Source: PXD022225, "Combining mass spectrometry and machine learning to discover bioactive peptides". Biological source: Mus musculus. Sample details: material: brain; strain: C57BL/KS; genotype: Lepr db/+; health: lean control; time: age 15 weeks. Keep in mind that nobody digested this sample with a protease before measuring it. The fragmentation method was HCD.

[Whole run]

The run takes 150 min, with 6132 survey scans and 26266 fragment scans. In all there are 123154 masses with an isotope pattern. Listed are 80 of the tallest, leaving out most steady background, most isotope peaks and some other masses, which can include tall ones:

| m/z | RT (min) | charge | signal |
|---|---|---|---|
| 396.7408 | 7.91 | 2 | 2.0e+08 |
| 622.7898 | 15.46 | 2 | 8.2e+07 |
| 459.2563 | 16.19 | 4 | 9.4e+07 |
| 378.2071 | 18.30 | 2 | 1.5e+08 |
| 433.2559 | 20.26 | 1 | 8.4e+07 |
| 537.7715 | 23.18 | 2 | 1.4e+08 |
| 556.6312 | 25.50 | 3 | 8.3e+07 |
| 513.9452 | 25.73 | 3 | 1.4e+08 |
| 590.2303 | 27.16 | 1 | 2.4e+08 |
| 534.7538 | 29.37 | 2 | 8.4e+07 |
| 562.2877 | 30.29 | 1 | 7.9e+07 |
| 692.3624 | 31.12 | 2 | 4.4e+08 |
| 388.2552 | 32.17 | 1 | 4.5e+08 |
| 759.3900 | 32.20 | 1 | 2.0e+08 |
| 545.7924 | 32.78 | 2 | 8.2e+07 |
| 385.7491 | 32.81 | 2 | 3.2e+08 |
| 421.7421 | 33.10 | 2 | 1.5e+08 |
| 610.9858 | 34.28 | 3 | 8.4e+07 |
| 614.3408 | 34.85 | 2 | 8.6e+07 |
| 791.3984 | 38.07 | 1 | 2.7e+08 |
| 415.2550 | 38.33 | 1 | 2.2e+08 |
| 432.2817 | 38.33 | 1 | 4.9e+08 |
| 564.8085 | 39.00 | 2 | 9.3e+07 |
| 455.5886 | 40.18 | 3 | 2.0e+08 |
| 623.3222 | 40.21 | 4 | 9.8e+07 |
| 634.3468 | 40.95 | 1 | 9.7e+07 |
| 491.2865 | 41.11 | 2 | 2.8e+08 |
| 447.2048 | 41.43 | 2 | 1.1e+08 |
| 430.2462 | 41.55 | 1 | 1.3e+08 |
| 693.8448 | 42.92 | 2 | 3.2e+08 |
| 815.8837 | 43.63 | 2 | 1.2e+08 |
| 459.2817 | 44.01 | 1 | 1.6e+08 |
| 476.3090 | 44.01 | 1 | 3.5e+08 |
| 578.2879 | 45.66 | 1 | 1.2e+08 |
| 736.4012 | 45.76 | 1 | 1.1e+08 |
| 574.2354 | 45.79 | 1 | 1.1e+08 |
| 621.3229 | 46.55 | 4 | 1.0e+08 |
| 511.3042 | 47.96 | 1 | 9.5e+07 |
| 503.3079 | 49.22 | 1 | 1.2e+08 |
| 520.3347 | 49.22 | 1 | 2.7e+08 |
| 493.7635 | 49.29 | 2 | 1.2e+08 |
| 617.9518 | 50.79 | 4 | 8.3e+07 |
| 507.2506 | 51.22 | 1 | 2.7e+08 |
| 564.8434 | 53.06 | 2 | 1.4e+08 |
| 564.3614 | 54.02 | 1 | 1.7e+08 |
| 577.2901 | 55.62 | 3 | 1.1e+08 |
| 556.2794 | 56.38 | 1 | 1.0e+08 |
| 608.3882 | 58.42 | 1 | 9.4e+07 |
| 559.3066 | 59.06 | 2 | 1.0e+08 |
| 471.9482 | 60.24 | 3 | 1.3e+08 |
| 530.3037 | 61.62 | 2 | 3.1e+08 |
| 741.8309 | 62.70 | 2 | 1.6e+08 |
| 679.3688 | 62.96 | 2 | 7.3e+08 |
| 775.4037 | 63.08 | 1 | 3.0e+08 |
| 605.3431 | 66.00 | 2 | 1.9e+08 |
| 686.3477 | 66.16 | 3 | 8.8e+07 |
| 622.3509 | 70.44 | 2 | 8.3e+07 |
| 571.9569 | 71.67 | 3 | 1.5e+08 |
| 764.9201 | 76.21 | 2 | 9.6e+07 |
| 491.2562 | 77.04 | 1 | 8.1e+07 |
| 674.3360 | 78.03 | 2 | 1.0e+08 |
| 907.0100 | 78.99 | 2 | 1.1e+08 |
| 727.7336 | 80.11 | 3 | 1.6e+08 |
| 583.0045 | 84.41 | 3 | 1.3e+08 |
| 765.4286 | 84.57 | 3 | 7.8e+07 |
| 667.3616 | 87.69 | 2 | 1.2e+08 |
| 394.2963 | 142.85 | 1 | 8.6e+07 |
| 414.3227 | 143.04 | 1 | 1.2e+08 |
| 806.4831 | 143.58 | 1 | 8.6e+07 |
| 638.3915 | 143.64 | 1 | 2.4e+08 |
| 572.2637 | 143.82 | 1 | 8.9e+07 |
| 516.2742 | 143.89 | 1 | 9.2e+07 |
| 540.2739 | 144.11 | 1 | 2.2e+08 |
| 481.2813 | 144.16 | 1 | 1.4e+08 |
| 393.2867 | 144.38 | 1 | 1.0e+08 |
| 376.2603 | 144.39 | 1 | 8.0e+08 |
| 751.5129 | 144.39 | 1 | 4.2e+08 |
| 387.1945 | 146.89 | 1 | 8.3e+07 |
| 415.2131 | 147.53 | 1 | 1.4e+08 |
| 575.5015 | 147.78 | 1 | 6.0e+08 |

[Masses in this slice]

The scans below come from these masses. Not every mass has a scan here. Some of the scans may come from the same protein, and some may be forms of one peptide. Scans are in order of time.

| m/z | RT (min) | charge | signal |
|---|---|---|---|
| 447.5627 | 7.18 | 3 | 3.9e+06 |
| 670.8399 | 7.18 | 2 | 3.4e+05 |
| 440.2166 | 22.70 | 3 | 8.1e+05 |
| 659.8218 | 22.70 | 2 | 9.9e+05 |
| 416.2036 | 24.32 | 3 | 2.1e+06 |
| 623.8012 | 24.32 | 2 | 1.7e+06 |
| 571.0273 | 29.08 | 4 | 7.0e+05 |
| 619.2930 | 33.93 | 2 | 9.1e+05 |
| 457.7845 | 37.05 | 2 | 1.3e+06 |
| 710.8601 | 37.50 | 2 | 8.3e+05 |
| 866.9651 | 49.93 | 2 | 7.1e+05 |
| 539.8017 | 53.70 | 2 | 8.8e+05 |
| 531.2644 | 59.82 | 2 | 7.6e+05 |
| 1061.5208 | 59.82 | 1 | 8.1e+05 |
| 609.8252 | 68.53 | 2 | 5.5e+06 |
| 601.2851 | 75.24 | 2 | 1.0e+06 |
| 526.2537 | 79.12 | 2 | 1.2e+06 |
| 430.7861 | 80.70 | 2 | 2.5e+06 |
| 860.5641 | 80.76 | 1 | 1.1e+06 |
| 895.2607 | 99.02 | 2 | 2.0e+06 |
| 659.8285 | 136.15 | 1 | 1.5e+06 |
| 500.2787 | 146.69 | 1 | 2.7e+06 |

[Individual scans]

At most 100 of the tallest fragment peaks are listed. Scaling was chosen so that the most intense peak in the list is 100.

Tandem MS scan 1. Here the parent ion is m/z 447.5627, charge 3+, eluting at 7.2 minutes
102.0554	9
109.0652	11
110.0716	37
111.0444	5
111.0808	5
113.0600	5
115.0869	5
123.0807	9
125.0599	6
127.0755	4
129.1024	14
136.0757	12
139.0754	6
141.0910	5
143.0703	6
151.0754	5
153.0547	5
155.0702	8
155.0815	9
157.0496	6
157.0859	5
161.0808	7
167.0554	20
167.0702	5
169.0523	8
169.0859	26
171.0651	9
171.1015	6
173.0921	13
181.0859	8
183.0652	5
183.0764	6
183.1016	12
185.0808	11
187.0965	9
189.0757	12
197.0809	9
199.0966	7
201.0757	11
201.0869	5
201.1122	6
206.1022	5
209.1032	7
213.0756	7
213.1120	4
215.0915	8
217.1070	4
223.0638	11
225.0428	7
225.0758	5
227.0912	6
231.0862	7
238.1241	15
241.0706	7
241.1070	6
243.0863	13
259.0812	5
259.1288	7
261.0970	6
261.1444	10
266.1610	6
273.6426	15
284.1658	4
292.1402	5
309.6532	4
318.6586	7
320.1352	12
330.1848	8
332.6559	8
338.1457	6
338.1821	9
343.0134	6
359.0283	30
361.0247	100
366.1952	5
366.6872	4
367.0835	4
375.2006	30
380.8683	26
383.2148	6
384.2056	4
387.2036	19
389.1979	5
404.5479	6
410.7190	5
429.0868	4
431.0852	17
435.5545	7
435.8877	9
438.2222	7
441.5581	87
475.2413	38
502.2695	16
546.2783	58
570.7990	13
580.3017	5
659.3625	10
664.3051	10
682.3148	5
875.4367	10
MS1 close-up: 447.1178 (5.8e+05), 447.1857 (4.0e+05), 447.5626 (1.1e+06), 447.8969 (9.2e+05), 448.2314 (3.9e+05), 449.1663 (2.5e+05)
Likeliest peptide: EAHKSEIAHRY, 0.99
Protein: Albumin (Alb, P07724)
Fragment assignments: 441.56 -> precursor-H2O(3+), 546.28 -> y4, 475.24 -> y3, 110.07 -> immonium H, 380.87 -> y9(3+), 502.27 -> y8(2+), 238.12 -> y3(2+), 273.64 -> y4(2+), 570.80 -> y9(2+), 173.09 -> a2, 136.08 -> immonium Y, 320.14 -> b3-H2O, 875.44 -> y7, 664.31 -> b6-H2O, 659.36 -> y5, 338.18 -> y2, 102.06 -> a1, 330.18 -> y5(2+), 332.66 -> b6-H2O(2+), 161.08 -> y2-NH3(2+), 438.22 -> y7(2+), 404.55 -> y10(3+), 183.08 -> b2-H2O, 338.15 -> b3, 580.30 -> b10(2+), 389.20 -> b7-H2O(2+), 201.09 -> b2, 682.31 -> b6

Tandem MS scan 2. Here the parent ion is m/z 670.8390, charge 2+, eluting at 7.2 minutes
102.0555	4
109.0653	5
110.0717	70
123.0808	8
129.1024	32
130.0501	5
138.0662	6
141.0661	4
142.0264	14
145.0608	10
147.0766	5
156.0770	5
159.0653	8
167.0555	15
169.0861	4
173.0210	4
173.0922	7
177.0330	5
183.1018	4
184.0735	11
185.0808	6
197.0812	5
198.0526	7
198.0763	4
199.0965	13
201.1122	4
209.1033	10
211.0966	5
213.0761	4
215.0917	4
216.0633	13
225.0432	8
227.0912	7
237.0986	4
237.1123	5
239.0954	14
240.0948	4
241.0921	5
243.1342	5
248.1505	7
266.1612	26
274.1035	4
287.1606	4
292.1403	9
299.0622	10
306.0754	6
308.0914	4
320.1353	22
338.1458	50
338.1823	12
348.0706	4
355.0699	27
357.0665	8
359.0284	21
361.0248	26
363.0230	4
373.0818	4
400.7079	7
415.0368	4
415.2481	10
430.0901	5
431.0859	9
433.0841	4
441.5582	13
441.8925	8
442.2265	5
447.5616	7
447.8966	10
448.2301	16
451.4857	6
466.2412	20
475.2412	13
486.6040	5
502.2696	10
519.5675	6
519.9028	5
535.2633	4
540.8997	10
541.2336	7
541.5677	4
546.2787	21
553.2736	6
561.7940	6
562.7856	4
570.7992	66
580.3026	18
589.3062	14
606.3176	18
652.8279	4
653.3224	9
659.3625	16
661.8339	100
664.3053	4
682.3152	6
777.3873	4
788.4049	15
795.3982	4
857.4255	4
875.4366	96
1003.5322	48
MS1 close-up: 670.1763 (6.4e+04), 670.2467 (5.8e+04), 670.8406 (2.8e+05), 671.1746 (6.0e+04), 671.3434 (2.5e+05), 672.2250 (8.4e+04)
Same neutral mass as scan 1, at another charge and at about the same time. Shared peaks include that scan's b10(2+), y2, y3, y4, y5, y7, y8(2+) and y9(2+).
Likeliest peptide: EAHKSEIAHRY, 0.99
Protein: Albumin (Alb, P07724)
Fragment assignments: 661.83 -> precursor-H2O(2+), 875.44 -> y7, 110.07 -> immonium H, 570.80 -> y9(2+), 338.15 -> b3, 1003.53 -> y8, 266.16 -> int(HK), 320.14 -> b3-H2O, 546.28 -> y4, 466.24 -> b4, 580.30 -> b10(2+), 606.32 -> y10(2+), 659.36 -> y5, 448.23 -> b4-H2O, 788.40 -> y6, 475.24 -> y3, 338.18 -> y2, 502.27 -> y8(2+), 209.10 -> int(AH), 173.09 -> a2, 561.79 -> y9-H2O(2+), 553.27 -> b5, 682.32 -> b6, 243.13 -> int(EI), 777.39 -> b7-H2O, 664.31 -> b6-H2O, 795.40 -> b7, 857.43 -> y7-H2O, 535.26 -> b5-H2O, 102.06 -> a1

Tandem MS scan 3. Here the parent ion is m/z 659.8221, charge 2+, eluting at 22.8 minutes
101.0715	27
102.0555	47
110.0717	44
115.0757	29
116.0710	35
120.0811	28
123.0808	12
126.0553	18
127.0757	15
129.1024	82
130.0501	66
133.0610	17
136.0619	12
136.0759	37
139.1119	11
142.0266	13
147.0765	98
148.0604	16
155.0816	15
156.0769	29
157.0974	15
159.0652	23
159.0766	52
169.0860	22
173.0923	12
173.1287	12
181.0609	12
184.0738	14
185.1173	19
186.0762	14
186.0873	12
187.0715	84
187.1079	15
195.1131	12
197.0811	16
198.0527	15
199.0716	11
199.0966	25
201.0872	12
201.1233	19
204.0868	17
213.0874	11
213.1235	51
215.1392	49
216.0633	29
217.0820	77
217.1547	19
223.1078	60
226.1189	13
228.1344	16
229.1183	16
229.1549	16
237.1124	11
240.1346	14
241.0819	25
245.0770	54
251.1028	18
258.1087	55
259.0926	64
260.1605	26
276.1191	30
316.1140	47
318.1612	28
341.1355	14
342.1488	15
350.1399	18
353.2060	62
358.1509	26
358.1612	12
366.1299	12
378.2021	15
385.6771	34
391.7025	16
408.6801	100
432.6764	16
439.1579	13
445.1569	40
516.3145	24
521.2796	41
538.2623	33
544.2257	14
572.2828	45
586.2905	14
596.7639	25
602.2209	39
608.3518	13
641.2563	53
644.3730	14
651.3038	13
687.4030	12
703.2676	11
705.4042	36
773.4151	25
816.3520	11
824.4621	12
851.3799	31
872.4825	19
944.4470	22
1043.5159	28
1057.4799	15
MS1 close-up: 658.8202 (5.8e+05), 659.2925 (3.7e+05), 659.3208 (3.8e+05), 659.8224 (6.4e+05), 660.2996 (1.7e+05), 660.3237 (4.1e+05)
Likeliest peptide: SYDEHAKLVQE, 0.98
Protein: Albumin (Alb, P07724)
Fragment assignments: 130.05 -> y1-H2O, 259.09 -> y2-NH3, 223.11 -> a2, 258.11 -> y2-H2O, 102.06 -> immonium E, 110.07 -> immonium H, 136.08 -> immonium Y, 276.12 -> y2, 1043.52 -> b9, 101.07 -> immonium Q, 944.45 -> b8, 251.10 -> b2, 148.06 -> y1, 586.29 -> b10(2+), 651.30 -> precursor-NH3(2+), 824.46 -> y7, 358.16 -> y3-NH3, 366.13 -> b3, 687.40 -> y6, 703.27 -> b6

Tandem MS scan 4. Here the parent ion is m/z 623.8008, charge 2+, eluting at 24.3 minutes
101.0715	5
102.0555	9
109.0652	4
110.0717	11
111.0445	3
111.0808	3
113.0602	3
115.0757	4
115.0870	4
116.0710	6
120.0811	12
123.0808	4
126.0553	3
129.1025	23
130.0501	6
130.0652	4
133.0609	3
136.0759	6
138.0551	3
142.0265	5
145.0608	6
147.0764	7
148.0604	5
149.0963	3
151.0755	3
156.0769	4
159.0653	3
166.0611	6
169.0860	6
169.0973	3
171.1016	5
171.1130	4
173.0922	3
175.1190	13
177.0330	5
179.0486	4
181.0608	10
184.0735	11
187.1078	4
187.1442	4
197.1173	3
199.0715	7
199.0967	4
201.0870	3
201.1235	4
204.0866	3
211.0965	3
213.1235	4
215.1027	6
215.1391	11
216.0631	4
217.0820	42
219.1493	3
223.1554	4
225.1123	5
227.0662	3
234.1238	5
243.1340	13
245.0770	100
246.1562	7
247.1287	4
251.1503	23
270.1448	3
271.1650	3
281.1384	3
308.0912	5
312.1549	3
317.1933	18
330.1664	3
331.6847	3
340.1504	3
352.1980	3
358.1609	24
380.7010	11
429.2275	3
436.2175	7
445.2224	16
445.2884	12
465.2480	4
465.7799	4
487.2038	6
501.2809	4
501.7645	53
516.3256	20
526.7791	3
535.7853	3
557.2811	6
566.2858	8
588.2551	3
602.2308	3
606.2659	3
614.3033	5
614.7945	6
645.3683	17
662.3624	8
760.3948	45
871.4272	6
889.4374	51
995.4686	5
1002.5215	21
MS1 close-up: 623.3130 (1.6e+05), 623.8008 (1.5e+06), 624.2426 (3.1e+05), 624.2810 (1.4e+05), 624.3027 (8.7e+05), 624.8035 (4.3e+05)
Likeliest peptide: DELEDEAKAAR, 0.99
Protein: Cytochrome c oxidase assembly factor 3 homolog, mitochondrial (Coa3, Q9D2R6)
Fragment assignments: 245.08 -> b2, 501.76 -> y9(2+), 889.44 -> y8, 760.39 -> y7, 217.08 -> a2, 358.16 -> b3, 1002.52 -> y9, 516.33 -> y5, 317.19 -> y3, 645.37 -> y6, 445.22 -> y8(2+), 175.12 -> y1, 243.13 -> int(EL), 445.29 -> y4, 215.14 -> int(EL-CO), 380.70 -> y7(2+), 102.06 -> immonium E, 566.29 -> y10(2+), 436.22 -> y8-H2O(2+), 246.16 -> y2, 614.79 -> precursor-H2O(2+), 557.28 -> y10-H2O(2+), 487.20 -> b4, 871.43 -> y8-H2O, 227.07 -> b2-H2O, 330.17 -> a3, 602.23 -> b5, 340.15 -> b3-H2O, 201.09 -> int(EA), 173.09 -> int(EA-CO)

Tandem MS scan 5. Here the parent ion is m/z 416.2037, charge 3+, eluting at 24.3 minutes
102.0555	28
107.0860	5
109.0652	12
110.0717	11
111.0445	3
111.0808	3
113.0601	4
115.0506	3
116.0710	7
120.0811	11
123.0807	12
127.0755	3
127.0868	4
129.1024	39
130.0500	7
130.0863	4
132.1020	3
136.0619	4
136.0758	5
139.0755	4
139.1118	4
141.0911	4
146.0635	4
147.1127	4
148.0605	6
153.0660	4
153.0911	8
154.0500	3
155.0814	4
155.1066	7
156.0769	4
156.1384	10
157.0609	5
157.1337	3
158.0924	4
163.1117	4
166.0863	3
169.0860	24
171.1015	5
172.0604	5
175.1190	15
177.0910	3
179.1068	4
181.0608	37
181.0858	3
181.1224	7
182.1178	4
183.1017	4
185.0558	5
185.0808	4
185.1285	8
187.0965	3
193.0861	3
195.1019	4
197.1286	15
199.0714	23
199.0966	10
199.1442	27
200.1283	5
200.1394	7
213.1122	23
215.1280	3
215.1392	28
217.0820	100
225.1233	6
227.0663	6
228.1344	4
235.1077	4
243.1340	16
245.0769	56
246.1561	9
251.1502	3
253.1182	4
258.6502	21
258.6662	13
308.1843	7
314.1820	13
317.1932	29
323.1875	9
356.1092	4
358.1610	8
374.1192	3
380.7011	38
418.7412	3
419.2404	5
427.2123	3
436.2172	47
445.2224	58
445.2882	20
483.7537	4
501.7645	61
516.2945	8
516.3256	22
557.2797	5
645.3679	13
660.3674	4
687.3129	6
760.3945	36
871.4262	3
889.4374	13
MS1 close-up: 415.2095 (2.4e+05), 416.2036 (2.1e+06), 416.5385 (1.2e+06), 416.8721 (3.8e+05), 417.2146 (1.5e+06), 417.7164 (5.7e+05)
The same neutral mass as scan 4, in a different charge state and at about the same time. Recurring here: that scan's y4, y5, y6, y7, y7(2+), y8, y8(2+) and y9(2+).
Likeliest peptide: DELEDEAKAAR, 0.99
Protein: Cytochrome c oxidase assembly factor 3 homolog, mitochondrial (Coa3, Q9D2R6)
Fragment assignments: 217.08 -> a2, 501.76 -> y9(2+), 445.22 -> y8(2+), 245.08 -> b2, 436.22 -> y8-H2O(2+), 380.70 -> y7(2+), 760.39 -> y7, 317.19 -> y3, 215.14 -> int(EL-CO), 102.06 -> immonium E, 516.33 -> y5, 445.29 -> y4, 243.13 -> int(EL), 175.12 -> y1, 645.37 -> y6, 314.18 -> y6-H2O(2+), 889.44 -> y8, 258.67 -> y5(2+), 246.16 -> y2, 323.19 -> y6(2+), 358.16 -> b3, 200.14 -> int(AK), 225.12 -> int(EL-H2O), 227.07 -> b2-H2O, 557.28 -> y10-H2O(2+), 158.09 -> y1-NH3, 356.11 -> int(EDE-H2O), 374.12 -> int(EDE), 871.43 -> y8-H2O

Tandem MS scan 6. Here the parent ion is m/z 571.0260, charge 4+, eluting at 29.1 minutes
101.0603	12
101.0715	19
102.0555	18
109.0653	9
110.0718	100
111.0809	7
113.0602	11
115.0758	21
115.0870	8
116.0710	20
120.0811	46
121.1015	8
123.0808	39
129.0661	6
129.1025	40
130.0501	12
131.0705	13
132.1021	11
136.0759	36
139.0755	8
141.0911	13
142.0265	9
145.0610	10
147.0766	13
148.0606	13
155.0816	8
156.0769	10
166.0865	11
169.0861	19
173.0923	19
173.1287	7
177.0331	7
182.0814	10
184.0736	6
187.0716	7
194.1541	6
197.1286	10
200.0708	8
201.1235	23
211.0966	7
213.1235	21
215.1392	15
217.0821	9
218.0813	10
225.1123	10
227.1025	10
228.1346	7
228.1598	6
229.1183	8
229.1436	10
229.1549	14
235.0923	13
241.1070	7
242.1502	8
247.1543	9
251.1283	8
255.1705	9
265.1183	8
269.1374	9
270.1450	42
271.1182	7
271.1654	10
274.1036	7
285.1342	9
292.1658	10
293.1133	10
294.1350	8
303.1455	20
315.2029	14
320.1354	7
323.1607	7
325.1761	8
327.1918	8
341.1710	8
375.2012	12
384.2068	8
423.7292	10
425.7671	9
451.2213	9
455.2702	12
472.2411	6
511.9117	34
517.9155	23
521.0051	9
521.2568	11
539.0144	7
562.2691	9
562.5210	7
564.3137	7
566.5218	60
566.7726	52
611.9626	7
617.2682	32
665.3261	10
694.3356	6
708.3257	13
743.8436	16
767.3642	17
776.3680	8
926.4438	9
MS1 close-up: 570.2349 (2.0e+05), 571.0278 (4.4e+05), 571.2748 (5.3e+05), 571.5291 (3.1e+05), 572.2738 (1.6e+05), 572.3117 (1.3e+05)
Relative to scan 1, this peptide measures about 940.41 Da heavier. Shifted by that mass, divided by the ion's charge: that scan's y3(2+) to 708.33 (y11(2+) here), y4(2+) to 743.84 (y12(2+) here), y9(3+) to 694.34 (y17(3+) here).
Likeliest peptide: EAHKSEIAHRYNDLGEQHF, 0.90
Protein: Albumin (Alb, P07724)
Fragment assignments: 110.07 -> immonium H, 566.52 -> precursor-H2O(4+), 566.77 -> precursor-NH3(4+), 120.08 -> immonium F, 136.08 -> immonium Y, 617.27 -> y5, 517.92 -> b13(3+), 303.15 -> y2, 101.07 -> immonium Q, 173.09 -> a2, 102.06 -> a1, 767.36 -> b13-H2O(2+), 743.84 -> y12(2+), 708.33 -> y11(2+), 521.26 -> y17(4+)+i, 166.09 -> y1, 225.11 -> b4-NH3(2+), 285.13 -> y2-H2O, 521.01 -> y17(4+), 776.37 -> b13(2+), 320.14 -> b3-H2O, 694.34 -> y17(3+)

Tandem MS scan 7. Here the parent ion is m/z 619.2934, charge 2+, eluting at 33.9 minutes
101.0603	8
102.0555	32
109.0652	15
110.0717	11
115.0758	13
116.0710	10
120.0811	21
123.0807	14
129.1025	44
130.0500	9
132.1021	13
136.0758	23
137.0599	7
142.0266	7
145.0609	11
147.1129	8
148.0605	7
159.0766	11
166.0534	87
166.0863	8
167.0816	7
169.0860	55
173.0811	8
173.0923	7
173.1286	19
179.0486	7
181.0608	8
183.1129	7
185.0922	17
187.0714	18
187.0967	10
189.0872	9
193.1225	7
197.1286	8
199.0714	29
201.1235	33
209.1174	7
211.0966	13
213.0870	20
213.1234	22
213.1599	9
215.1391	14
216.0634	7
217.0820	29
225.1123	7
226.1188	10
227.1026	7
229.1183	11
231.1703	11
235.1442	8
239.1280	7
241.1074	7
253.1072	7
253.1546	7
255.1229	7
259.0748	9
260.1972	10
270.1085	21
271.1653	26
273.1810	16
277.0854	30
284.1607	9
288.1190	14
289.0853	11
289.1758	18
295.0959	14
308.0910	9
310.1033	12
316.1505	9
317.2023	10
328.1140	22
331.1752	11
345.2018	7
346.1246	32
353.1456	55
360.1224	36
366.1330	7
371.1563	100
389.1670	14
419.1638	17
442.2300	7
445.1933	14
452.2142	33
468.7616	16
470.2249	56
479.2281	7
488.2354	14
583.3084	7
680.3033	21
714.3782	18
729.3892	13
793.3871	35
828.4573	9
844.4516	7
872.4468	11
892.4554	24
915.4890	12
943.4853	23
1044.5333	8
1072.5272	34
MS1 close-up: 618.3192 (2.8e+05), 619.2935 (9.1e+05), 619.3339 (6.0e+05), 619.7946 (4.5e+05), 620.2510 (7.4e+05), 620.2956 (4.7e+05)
Likeliest peptide: (ac)-SSEVIRGTAEM(ox), 0.99
Protein: Asparagine--tRNA ligase, cytoplasmic (Nars1, Q8BP47)
Fragment assignments: 166.05 -> y1, 793.39 -> y7, 1072.53 -> b10, 346.12 -> b3, 102.06 -> a1, 277.09 -> y2-H2O, 217.08 -> b2, 199.07 -> b2-H2O, 892.46 -> y8, 943.49 -> b9, 328.11 -> b3-H2O, 680.30 -> y6, 714.38 -> b6, 295.10 -> y2, 445.19 -> b4, 729.39 -> y7-CH4SO, 915.49 -> a9, 872.45 -> b8, 828.46 -> y8-CH4SO, 130.05 -> b1, 189.09 -> a2, 316.15 -> int(SEV), 1044.53 -> a10, 366.13 -> y3, 844.45 -> a8

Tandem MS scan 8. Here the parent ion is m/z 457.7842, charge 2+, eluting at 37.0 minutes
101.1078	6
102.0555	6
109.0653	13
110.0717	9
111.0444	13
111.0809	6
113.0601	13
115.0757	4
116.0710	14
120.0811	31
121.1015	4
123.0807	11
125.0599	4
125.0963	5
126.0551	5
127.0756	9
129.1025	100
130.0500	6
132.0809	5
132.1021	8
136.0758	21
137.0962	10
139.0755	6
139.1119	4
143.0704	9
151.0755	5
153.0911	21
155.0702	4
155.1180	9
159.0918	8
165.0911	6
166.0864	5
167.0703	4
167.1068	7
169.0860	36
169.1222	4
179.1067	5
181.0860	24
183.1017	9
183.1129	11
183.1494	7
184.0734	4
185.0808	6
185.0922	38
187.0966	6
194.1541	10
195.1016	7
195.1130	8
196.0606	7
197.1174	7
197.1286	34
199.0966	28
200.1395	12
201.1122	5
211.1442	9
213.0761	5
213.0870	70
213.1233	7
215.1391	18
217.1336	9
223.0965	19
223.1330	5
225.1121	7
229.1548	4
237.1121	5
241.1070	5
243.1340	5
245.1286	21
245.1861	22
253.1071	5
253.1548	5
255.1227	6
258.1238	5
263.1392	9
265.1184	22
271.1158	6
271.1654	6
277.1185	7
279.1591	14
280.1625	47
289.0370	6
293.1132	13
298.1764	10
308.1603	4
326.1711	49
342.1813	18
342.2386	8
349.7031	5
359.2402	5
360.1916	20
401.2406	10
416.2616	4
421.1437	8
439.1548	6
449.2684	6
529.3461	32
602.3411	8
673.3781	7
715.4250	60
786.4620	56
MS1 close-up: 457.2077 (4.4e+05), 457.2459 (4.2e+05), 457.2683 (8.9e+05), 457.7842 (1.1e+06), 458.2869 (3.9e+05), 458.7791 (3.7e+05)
Likeliest peptide: KAWAVARL, 0.99
Protein: Albumin (Alb, P07724)
Fragment assignments: 715.43 -> y6, 786.46 -> y7, 529.35 -> y5, 200.14 -> b2, 183.11 -> b2-NH3, 159.09 -> immonium W, 132.10 -> y1, 101.11 -> a1, 449.27 -> precursor-NH3(2+), 349.70 -> y6-NH3(2+), 359.24 -> y3

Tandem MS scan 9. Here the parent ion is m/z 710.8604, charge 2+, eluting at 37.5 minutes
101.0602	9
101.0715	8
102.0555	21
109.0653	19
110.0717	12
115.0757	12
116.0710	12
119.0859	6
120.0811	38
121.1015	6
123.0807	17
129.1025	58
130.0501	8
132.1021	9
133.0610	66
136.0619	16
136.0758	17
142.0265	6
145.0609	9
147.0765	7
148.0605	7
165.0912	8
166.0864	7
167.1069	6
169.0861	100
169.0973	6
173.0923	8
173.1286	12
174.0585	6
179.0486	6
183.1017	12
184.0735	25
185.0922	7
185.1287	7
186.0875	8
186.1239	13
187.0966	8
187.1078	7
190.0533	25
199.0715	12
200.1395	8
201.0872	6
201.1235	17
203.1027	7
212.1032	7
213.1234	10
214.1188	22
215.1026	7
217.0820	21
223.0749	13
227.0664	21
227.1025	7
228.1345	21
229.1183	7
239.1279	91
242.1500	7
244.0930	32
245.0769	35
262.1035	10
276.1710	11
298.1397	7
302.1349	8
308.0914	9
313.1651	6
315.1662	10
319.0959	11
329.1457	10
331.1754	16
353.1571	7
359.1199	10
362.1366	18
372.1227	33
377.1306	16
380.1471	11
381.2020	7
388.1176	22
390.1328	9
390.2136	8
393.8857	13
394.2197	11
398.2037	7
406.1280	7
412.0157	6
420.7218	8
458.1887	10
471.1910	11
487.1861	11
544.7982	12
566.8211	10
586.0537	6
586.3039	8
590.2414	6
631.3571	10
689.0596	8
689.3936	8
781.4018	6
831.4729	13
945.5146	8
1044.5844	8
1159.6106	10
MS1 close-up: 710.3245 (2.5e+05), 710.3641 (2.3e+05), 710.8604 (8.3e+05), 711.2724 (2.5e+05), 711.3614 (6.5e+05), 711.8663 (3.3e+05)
Likeliest peptide: FKNLQTVNVDEN, 0.99
Protein: Large ribosomal subunit protein eL31 (Rpl31, P62900)
Fragment assignments: 133.06 -> y1, 120.08 -> immonium F, 245.08 -> y2-NH3, 244.09 -> y2-H2O, 102.06 -> immonium E, 377.13 -> y3, 831.47 -> b7, 276.17 -> b2, 329.15 -> int(NVD), 359.12 -> y3-H2O, 1159.61 -> b10, 631.36 -> b5, 262.10 -> y2, 458.19 -> y4-H2O, 315.17 -> int(TVN), 101.07 -> immonium Q, 1044.58 -> b9, 390.21 -> b3, 945.51 -> b8, 590.24 -> y5

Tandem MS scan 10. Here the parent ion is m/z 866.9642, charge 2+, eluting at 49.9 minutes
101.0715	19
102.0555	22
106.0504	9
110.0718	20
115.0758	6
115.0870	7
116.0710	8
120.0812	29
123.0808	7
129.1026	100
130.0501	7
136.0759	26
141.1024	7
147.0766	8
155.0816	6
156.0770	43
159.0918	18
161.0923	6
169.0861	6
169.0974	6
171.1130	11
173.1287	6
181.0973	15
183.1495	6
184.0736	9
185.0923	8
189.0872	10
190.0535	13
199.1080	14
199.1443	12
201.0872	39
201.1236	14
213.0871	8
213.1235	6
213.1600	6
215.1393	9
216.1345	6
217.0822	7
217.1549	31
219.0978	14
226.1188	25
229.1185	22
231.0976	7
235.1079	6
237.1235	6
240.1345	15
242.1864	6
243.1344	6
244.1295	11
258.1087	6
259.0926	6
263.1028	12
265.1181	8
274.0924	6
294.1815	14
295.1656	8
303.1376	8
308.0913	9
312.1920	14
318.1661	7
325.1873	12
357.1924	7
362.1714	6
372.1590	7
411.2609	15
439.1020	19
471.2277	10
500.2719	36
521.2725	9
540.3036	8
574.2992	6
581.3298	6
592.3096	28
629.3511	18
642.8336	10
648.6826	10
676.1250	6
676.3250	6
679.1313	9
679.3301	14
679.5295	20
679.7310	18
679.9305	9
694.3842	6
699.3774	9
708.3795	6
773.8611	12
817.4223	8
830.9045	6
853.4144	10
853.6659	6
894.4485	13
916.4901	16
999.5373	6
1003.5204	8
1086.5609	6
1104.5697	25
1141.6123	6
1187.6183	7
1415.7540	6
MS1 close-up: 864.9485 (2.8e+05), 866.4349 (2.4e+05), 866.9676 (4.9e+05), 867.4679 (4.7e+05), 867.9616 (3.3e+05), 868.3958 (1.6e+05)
Likeliest peptide: YTQKAPQVSTPTLVEA, 0.99
Protein: Albumin (Alb, P07724)
Fragment assignments: 201.09 -> y2-H2O, 592.31 -> b5, 136.08 -> immonium Y, 1104.57 -> b10, 102.06 -> immonium E, 101.07 -> immonium Q, 629.35 -> y6, 916.49 -> b8, 411.26 -> int(PTLV), 312.19 -> int(PTL), 219.10 -> y2, 294.18 -> int(PTL-H2O), 325.19 -> int(PQV), 642.83 -> b12-H2O(2+), 699.38 -> b13-H2O(2+), 521.27 -> b4, 265.12 -> b2, 540.30 -> int(PTLVE), 1003.52 -> b9, 817.42 -> b7, 318.17 -> y3, 237.12 -> a2, 1086.56 -> b10-H2O, 1141.61 -> y11, 1415.75 -> b13, 574.30 -> b5-H2O, 708.38 -> b13(2+)

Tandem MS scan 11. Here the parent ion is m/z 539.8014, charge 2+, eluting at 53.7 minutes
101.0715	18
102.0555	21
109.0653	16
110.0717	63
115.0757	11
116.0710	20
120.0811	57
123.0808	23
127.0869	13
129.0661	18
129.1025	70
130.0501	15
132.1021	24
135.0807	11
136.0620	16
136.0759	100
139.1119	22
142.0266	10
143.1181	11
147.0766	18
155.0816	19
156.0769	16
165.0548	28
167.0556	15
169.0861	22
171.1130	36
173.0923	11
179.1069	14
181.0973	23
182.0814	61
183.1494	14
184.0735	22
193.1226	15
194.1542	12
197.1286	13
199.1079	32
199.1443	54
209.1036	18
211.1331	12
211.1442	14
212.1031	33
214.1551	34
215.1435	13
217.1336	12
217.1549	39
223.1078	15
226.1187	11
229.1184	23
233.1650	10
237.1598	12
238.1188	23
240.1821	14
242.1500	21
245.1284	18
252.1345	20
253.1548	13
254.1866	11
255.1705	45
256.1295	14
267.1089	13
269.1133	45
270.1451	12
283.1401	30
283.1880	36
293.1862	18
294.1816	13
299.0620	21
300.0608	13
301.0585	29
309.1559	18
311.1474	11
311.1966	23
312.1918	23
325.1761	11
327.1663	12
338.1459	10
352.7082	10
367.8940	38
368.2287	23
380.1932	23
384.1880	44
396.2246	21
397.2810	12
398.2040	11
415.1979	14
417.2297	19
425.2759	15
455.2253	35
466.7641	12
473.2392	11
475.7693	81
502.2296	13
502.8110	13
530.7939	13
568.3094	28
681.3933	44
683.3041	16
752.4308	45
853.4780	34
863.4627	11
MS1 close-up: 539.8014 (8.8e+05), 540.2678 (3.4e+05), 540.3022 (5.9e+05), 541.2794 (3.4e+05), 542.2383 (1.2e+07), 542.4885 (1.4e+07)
Likeliest peptide: AGPTALLAHEV, 0.99
Protein: Parkinson disease protein 7 homolog (Park7, Q99LX0)
Fragment assignments: 475.77 -> y9(2+), 110.07 -> immonium H, 752.43 -> y7, 681.39 -> y6, 384.19 -> y3, 455.23 -> y4, 853.48 -> y8, 568.31 -> y5, 380.19 -> b5-H2O, 229.12 -> y2-H2O, 238.12 -> int(GPT-H2O), 102.06 -> immonium E, 252.13 -> int(PTA-H2O), 309.16 -> b4-H2O, 129.07 -> b2, 101.07 -> a2, 256.13 -> int(GPT), 530.79 -> precursor-H2O(2+), 270.15 -> int(PTA), 466.76 -> y9-H2O(2+), 327.17 -> b4, 398.20 -> b5, 226.12 -> b3, 338.15 -> int(AHE)

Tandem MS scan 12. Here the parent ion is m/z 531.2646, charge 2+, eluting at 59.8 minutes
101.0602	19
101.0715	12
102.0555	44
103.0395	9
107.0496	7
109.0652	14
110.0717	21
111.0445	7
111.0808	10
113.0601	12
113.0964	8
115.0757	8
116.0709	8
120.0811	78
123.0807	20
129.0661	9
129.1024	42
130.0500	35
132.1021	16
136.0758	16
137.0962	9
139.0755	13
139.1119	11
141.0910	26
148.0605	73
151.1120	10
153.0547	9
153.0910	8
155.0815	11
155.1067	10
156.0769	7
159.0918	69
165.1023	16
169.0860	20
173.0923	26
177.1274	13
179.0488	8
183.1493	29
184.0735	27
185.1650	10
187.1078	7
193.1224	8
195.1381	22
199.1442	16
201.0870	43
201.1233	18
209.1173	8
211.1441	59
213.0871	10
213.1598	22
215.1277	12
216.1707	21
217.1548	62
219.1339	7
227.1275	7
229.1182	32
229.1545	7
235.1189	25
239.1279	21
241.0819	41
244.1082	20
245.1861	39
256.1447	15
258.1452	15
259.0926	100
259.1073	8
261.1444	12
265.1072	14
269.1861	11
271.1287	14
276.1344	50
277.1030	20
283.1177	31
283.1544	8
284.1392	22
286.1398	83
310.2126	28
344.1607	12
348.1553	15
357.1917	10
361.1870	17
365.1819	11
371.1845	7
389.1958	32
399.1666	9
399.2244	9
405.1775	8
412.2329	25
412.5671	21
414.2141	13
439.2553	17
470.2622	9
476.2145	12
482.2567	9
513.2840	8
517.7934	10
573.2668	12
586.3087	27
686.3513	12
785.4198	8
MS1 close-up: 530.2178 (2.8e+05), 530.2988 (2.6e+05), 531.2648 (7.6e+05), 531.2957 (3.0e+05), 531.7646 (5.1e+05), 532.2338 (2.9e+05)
Likeliest peptide: AEFQPLVEE, 0.99
Protein: Albumin (Alb, P07724)
Fragment assignments: 259.09 -> y2-H2O, 120.08 -> immonium F, 148.06 -> y1, 102.06 -> immonium E, 201.09 -> b2, 130.05 -> y1-H2O, 310.21 -> int(PLV), 586.31 -> y5, 173.09 -> a2, 277.10 -> y2, 439.26 -> int(PLVE), 348.16 -> b3, 476.21 -> b4, 573.27 -> b5, 686.35 -> b6, 101.07 -> immonium Q, 785.42 -> b7, 405.18 -> int(EFQ)

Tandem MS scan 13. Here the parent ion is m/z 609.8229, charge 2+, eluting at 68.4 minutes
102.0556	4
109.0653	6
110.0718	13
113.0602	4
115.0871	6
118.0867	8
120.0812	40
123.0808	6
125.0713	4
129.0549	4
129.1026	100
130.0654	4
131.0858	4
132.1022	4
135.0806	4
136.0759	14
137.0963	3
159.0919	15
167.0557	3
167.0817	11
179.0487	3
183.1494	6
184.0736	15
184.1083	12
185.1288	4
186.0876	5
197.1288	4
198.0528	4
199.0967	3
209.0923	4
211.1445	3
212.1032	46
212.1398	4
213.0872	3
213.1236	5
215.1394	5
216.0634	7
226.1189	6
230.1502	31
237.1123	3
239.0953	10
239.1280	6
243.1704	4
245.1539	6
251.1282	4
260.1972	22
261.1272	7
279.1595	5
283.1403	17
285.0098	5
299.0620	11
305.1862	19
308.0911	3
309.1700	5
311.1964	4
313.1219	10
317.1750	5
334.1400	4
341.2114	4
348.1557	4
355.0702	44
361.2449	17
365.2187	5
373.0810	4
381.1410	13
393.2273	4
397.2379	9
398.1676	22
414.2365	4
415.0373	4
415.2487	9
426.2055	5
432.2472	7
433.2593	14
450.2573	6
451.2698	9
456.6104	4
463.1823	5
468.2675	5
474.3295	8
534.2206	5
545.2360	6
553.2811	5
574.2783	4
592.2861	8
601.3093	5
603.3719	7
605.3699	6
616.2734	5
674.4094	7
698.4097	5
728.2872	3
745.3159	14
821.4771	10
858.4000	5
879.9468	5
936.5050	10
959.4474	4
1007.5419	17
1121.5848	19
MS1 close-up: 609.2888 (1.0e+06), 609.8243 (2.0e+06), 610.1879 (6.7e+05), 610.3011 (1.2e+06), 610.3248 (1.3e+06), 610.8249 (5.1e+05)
Likeliest peptide: PNADFAEITKL, 0.99
Protein: Albumin (Alb, P07724)
Fragment assignments: 212.10 -> b2, 120.08 -> immonium F, 398.17 -> b4, 260.20 -> y2, 1121.58 -> y10, 361.24 -> y3, 1007.54 -> y9, 283.14 -> b3, 745.32 -> b7, 381.14 -> b4-NH3, 184.11 -> a2, 936.51 -> y8, 821.48 -> y7, 474.33 -> y4, 674.41 -> y6, 603.37 -> y5, 545.24 -> b5, 616.27 -> b6, 858.40 -> b8, 601.31 -> precursor-NH3(2+), 463.18 -> int(DFAE), 348.16 -> int(FAE), 132.10 -> y1, 102.06 -> immonium E, 243.17 -> y2-NH3, 334.14 -> int(ADF), 959.45 -> b9, 728.29 -> b7-NH3

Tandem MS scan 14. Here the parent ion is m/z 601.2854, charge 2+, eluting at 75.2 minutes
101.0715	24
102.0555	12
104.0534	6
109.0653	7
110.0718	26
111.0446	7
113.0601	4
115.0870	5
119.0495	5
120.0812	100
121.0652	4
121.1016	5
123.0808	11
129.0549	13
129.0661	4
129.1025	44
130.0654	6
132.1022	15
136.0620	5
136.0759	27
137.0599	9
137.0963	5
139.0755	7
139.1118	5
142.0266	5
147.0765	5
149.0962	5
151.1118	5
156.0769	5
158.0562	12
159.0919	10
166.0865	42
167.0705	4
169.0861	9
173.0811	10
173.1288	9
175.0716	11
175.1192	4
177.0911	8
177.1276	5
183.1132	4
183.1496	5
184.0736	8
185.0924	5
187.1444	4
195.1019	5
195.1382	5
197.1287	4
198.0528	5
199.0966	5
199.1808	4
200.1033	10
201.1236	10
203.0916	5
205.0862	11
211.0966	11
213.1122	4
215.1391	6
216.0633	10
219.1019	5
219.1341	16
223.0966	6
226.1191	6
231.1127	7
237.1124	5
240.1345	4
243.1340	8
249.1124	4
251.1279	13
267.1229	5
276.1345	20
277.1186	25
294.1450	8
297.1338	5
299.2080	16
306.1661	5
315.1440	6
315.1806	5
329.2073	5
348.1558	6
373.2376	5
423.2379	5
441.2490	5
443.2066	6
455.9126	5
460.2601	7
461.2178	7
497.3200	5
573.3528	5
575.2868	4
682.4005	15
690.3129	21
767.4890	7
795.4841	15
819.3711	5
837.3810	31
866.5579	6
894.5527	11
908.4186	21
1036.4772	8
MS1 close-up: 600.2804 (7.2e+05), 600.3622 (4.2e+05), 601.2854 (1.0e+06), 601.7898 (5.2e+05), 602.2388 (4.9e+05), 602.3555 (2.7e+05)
Likeliest peptide: KTVMDDFAQF, 0.99
Protein: Albumin (Alb, P07724)
Fragment assignments: 120.08 -> immonium F, 166.09 -> y1, 837.38 -> b7, 277.12 -> y2-NH3, 101.07 -> immonium Q, 690.31 -> b6, 908.42 -> b8, 276.13 -> y2-H2O, 294.15 -> y2, 1036.48 -> b9, 460.26 -> b4, 104.05 -> immonium M, 348.16 -> y3-NH3, 819.37 -> b7-H2O, 575.29 -> b5

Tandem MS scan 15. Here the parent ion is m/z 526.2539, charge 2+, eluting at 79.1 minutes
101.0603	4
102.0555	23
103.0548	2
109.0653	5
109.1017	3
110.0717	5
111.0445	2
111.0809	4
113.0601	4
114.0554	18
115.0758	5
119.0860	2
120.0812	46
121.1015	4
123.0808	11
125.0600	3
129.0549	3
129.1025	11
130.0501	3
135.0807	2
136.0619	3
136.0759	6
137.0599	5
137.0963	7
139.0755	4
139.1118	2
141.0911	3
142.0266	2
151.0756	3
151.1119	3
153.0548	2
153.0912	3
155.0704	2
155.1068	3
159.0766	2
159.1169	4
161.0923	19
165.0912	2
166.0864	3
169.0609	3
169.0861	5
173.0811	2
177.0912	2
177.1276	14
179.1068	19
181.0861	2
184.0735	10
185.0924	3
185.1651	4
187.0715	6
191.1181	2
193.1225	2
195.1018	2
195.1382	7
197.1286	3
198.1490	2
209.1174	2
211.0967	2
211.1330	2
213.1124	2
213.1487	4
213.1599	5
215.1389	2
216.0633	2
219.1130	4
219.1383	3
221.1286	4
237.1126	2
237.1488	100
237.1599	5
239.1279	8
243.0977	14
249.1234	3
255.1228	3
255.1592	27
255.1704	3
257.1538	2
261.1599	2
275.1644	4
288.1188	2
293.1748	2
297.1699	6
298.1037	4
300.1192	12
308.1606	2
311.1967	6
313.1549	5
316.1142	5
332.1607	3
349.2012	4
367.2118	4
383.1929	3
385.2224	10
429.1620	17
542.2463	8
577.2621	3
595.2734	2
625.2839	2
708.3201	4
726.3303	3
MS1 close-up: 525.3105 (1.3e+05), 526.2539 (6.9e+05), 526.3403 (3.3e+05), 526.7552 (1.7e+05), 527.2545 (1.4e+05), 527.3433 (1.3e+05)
Likeliest peptide: (ac)-AEGEITTFAA, 0.99
Protein: Fibroblast growth factor 1 (Fgf1, P61148)
Fragment assignments: 120.08 -> immonium F, 102.06 -> immonium E, 161.09 -> y2, 114.06 -> b1, 429.16 -> b4, 243.10 -> b2, 300.12 -> b3, 542.25 -> b5, 316.11 -> int(EGE), 298.10 -> int(EGE-H2O), 726.33 -> b7-H2O, 308.16 -> y3, 625.28 -> b6-H2O

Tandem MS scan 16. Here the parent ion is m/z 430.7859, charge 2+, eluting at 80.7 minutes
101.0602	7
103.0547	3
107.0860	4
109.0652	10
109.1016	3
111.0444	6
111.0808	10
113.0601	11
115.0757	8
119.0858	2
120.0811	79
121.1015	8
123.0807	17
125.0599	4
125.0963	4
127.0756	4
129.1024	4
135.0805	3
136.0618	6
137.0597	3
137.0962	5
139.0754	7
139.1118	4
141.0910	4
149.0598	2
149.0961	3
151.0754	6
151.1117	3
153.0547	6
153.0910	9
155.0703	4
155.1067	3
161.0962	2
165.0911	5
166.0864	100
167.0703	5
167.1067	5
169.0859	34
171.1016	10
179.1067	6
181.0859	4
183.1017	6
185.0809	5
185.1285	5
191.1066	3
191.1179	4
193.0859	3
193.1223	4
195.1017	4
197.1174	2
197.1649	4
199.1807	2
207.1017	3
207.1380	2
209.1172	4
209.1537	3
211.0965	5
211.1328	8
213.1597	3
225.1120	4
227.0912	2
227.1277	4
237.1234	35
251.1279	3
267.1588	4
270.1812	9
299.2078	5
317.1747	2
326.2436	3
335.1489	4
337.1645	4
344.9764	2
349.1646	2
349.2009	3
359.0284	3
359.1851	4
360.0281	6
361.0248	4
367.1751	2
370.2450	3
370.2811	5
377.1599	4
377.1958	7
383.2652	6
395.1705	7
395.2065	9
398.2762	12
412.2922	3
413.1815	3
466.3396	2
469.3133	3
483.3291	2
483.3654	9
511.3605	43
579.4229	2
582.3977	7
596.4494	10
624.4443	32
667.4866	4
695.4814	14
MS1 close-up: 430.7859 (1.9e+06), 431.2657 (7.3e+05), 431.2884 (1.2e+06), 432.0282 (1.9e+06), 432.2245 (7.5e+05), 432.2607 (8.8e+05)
Likeliest peptide: KGLVLIAF, 0.98
Protein: Albumin (Alb, P07724)
Fragment assignments: 166.09 -> y1, 120.08 -> immonium F, 511.36 -> b5, 237.12 -> y2, 624.44 -> b6, 695.48 -> b7, 398.28 -> b4, 596.45 -> a6, 270.18 -> int(GLV), 483.37 -> a5, 383.27 -> int(GLVL), 299.21 -> b3, 370.28 -> a4, 185.13 -> int(IA), 667.49 -> a7, 213.16 -> int(LV), 326.24 -> int(LVL)

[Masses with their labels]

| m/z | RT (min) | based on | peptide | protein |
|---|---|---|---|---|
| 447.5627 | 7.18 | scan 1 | EAHKSEIAHRY | Alb |
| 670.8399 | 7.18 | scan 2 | EAHKSEIAHRY | Alb |
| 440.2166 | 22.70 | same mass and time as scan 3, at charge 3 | SYDEHAKLVQE | Alb |
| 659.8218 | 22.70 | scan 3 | SYDEHAKLVQE | Alb |
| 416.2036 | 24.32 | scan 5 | DELEDEAKAAR | Coa3 |
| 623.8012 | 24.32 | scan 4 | DELEDEAKAAR | Coa3 |
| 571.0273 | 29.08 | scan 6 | EAHKSEIAHRYNDLGEQHF | Alb |
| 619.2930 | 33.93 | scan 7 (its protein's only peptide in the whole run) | (ac)-SSEVIRGTAEM(ox) | Nars1 (rests on one peptide) |
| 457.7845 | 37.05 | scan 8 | KAWAVARL | Alb |
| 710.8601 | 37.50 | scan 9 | FKNLQTVNVDEN | Rpl31 |
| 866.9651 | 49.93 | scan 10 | YTQKAPQVSTPTLVEA | Alb |
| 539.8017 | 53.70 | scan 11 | AGPTALLAHEV | Park7 |
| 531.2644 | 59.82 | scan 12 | AEFQPLVEE | Alb |
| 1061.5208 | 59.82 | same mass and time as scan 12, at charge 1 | AEFQPLVEE | Alb |
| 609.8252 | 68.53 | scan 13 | PNADFAEITKL | Alb |
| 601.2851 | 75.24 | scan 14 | KTVMDDFAQF | Alb |
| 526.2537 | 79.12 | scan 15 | (ac)-AEGEITTFAA | Fgf1 |
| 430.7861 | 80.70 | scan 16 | KGLVLIAF | Alb |
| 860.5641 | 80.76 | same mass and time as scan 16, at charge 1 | KGLVLIAF | Alb |
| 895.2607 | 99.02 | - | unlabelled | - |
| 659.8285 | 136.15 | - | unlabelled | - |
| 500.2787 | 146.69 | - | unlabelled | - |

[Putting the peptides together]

- Scans 1, 2, 3, 6, 8, 10, 12, 13, 14 and 16: 9 peptides of Albumin (Alb, P07724). These scans cover residues 25-51, 59-69, 236-243, 248-258, 399-407, 435-450 and 569-578 of its 608 residues.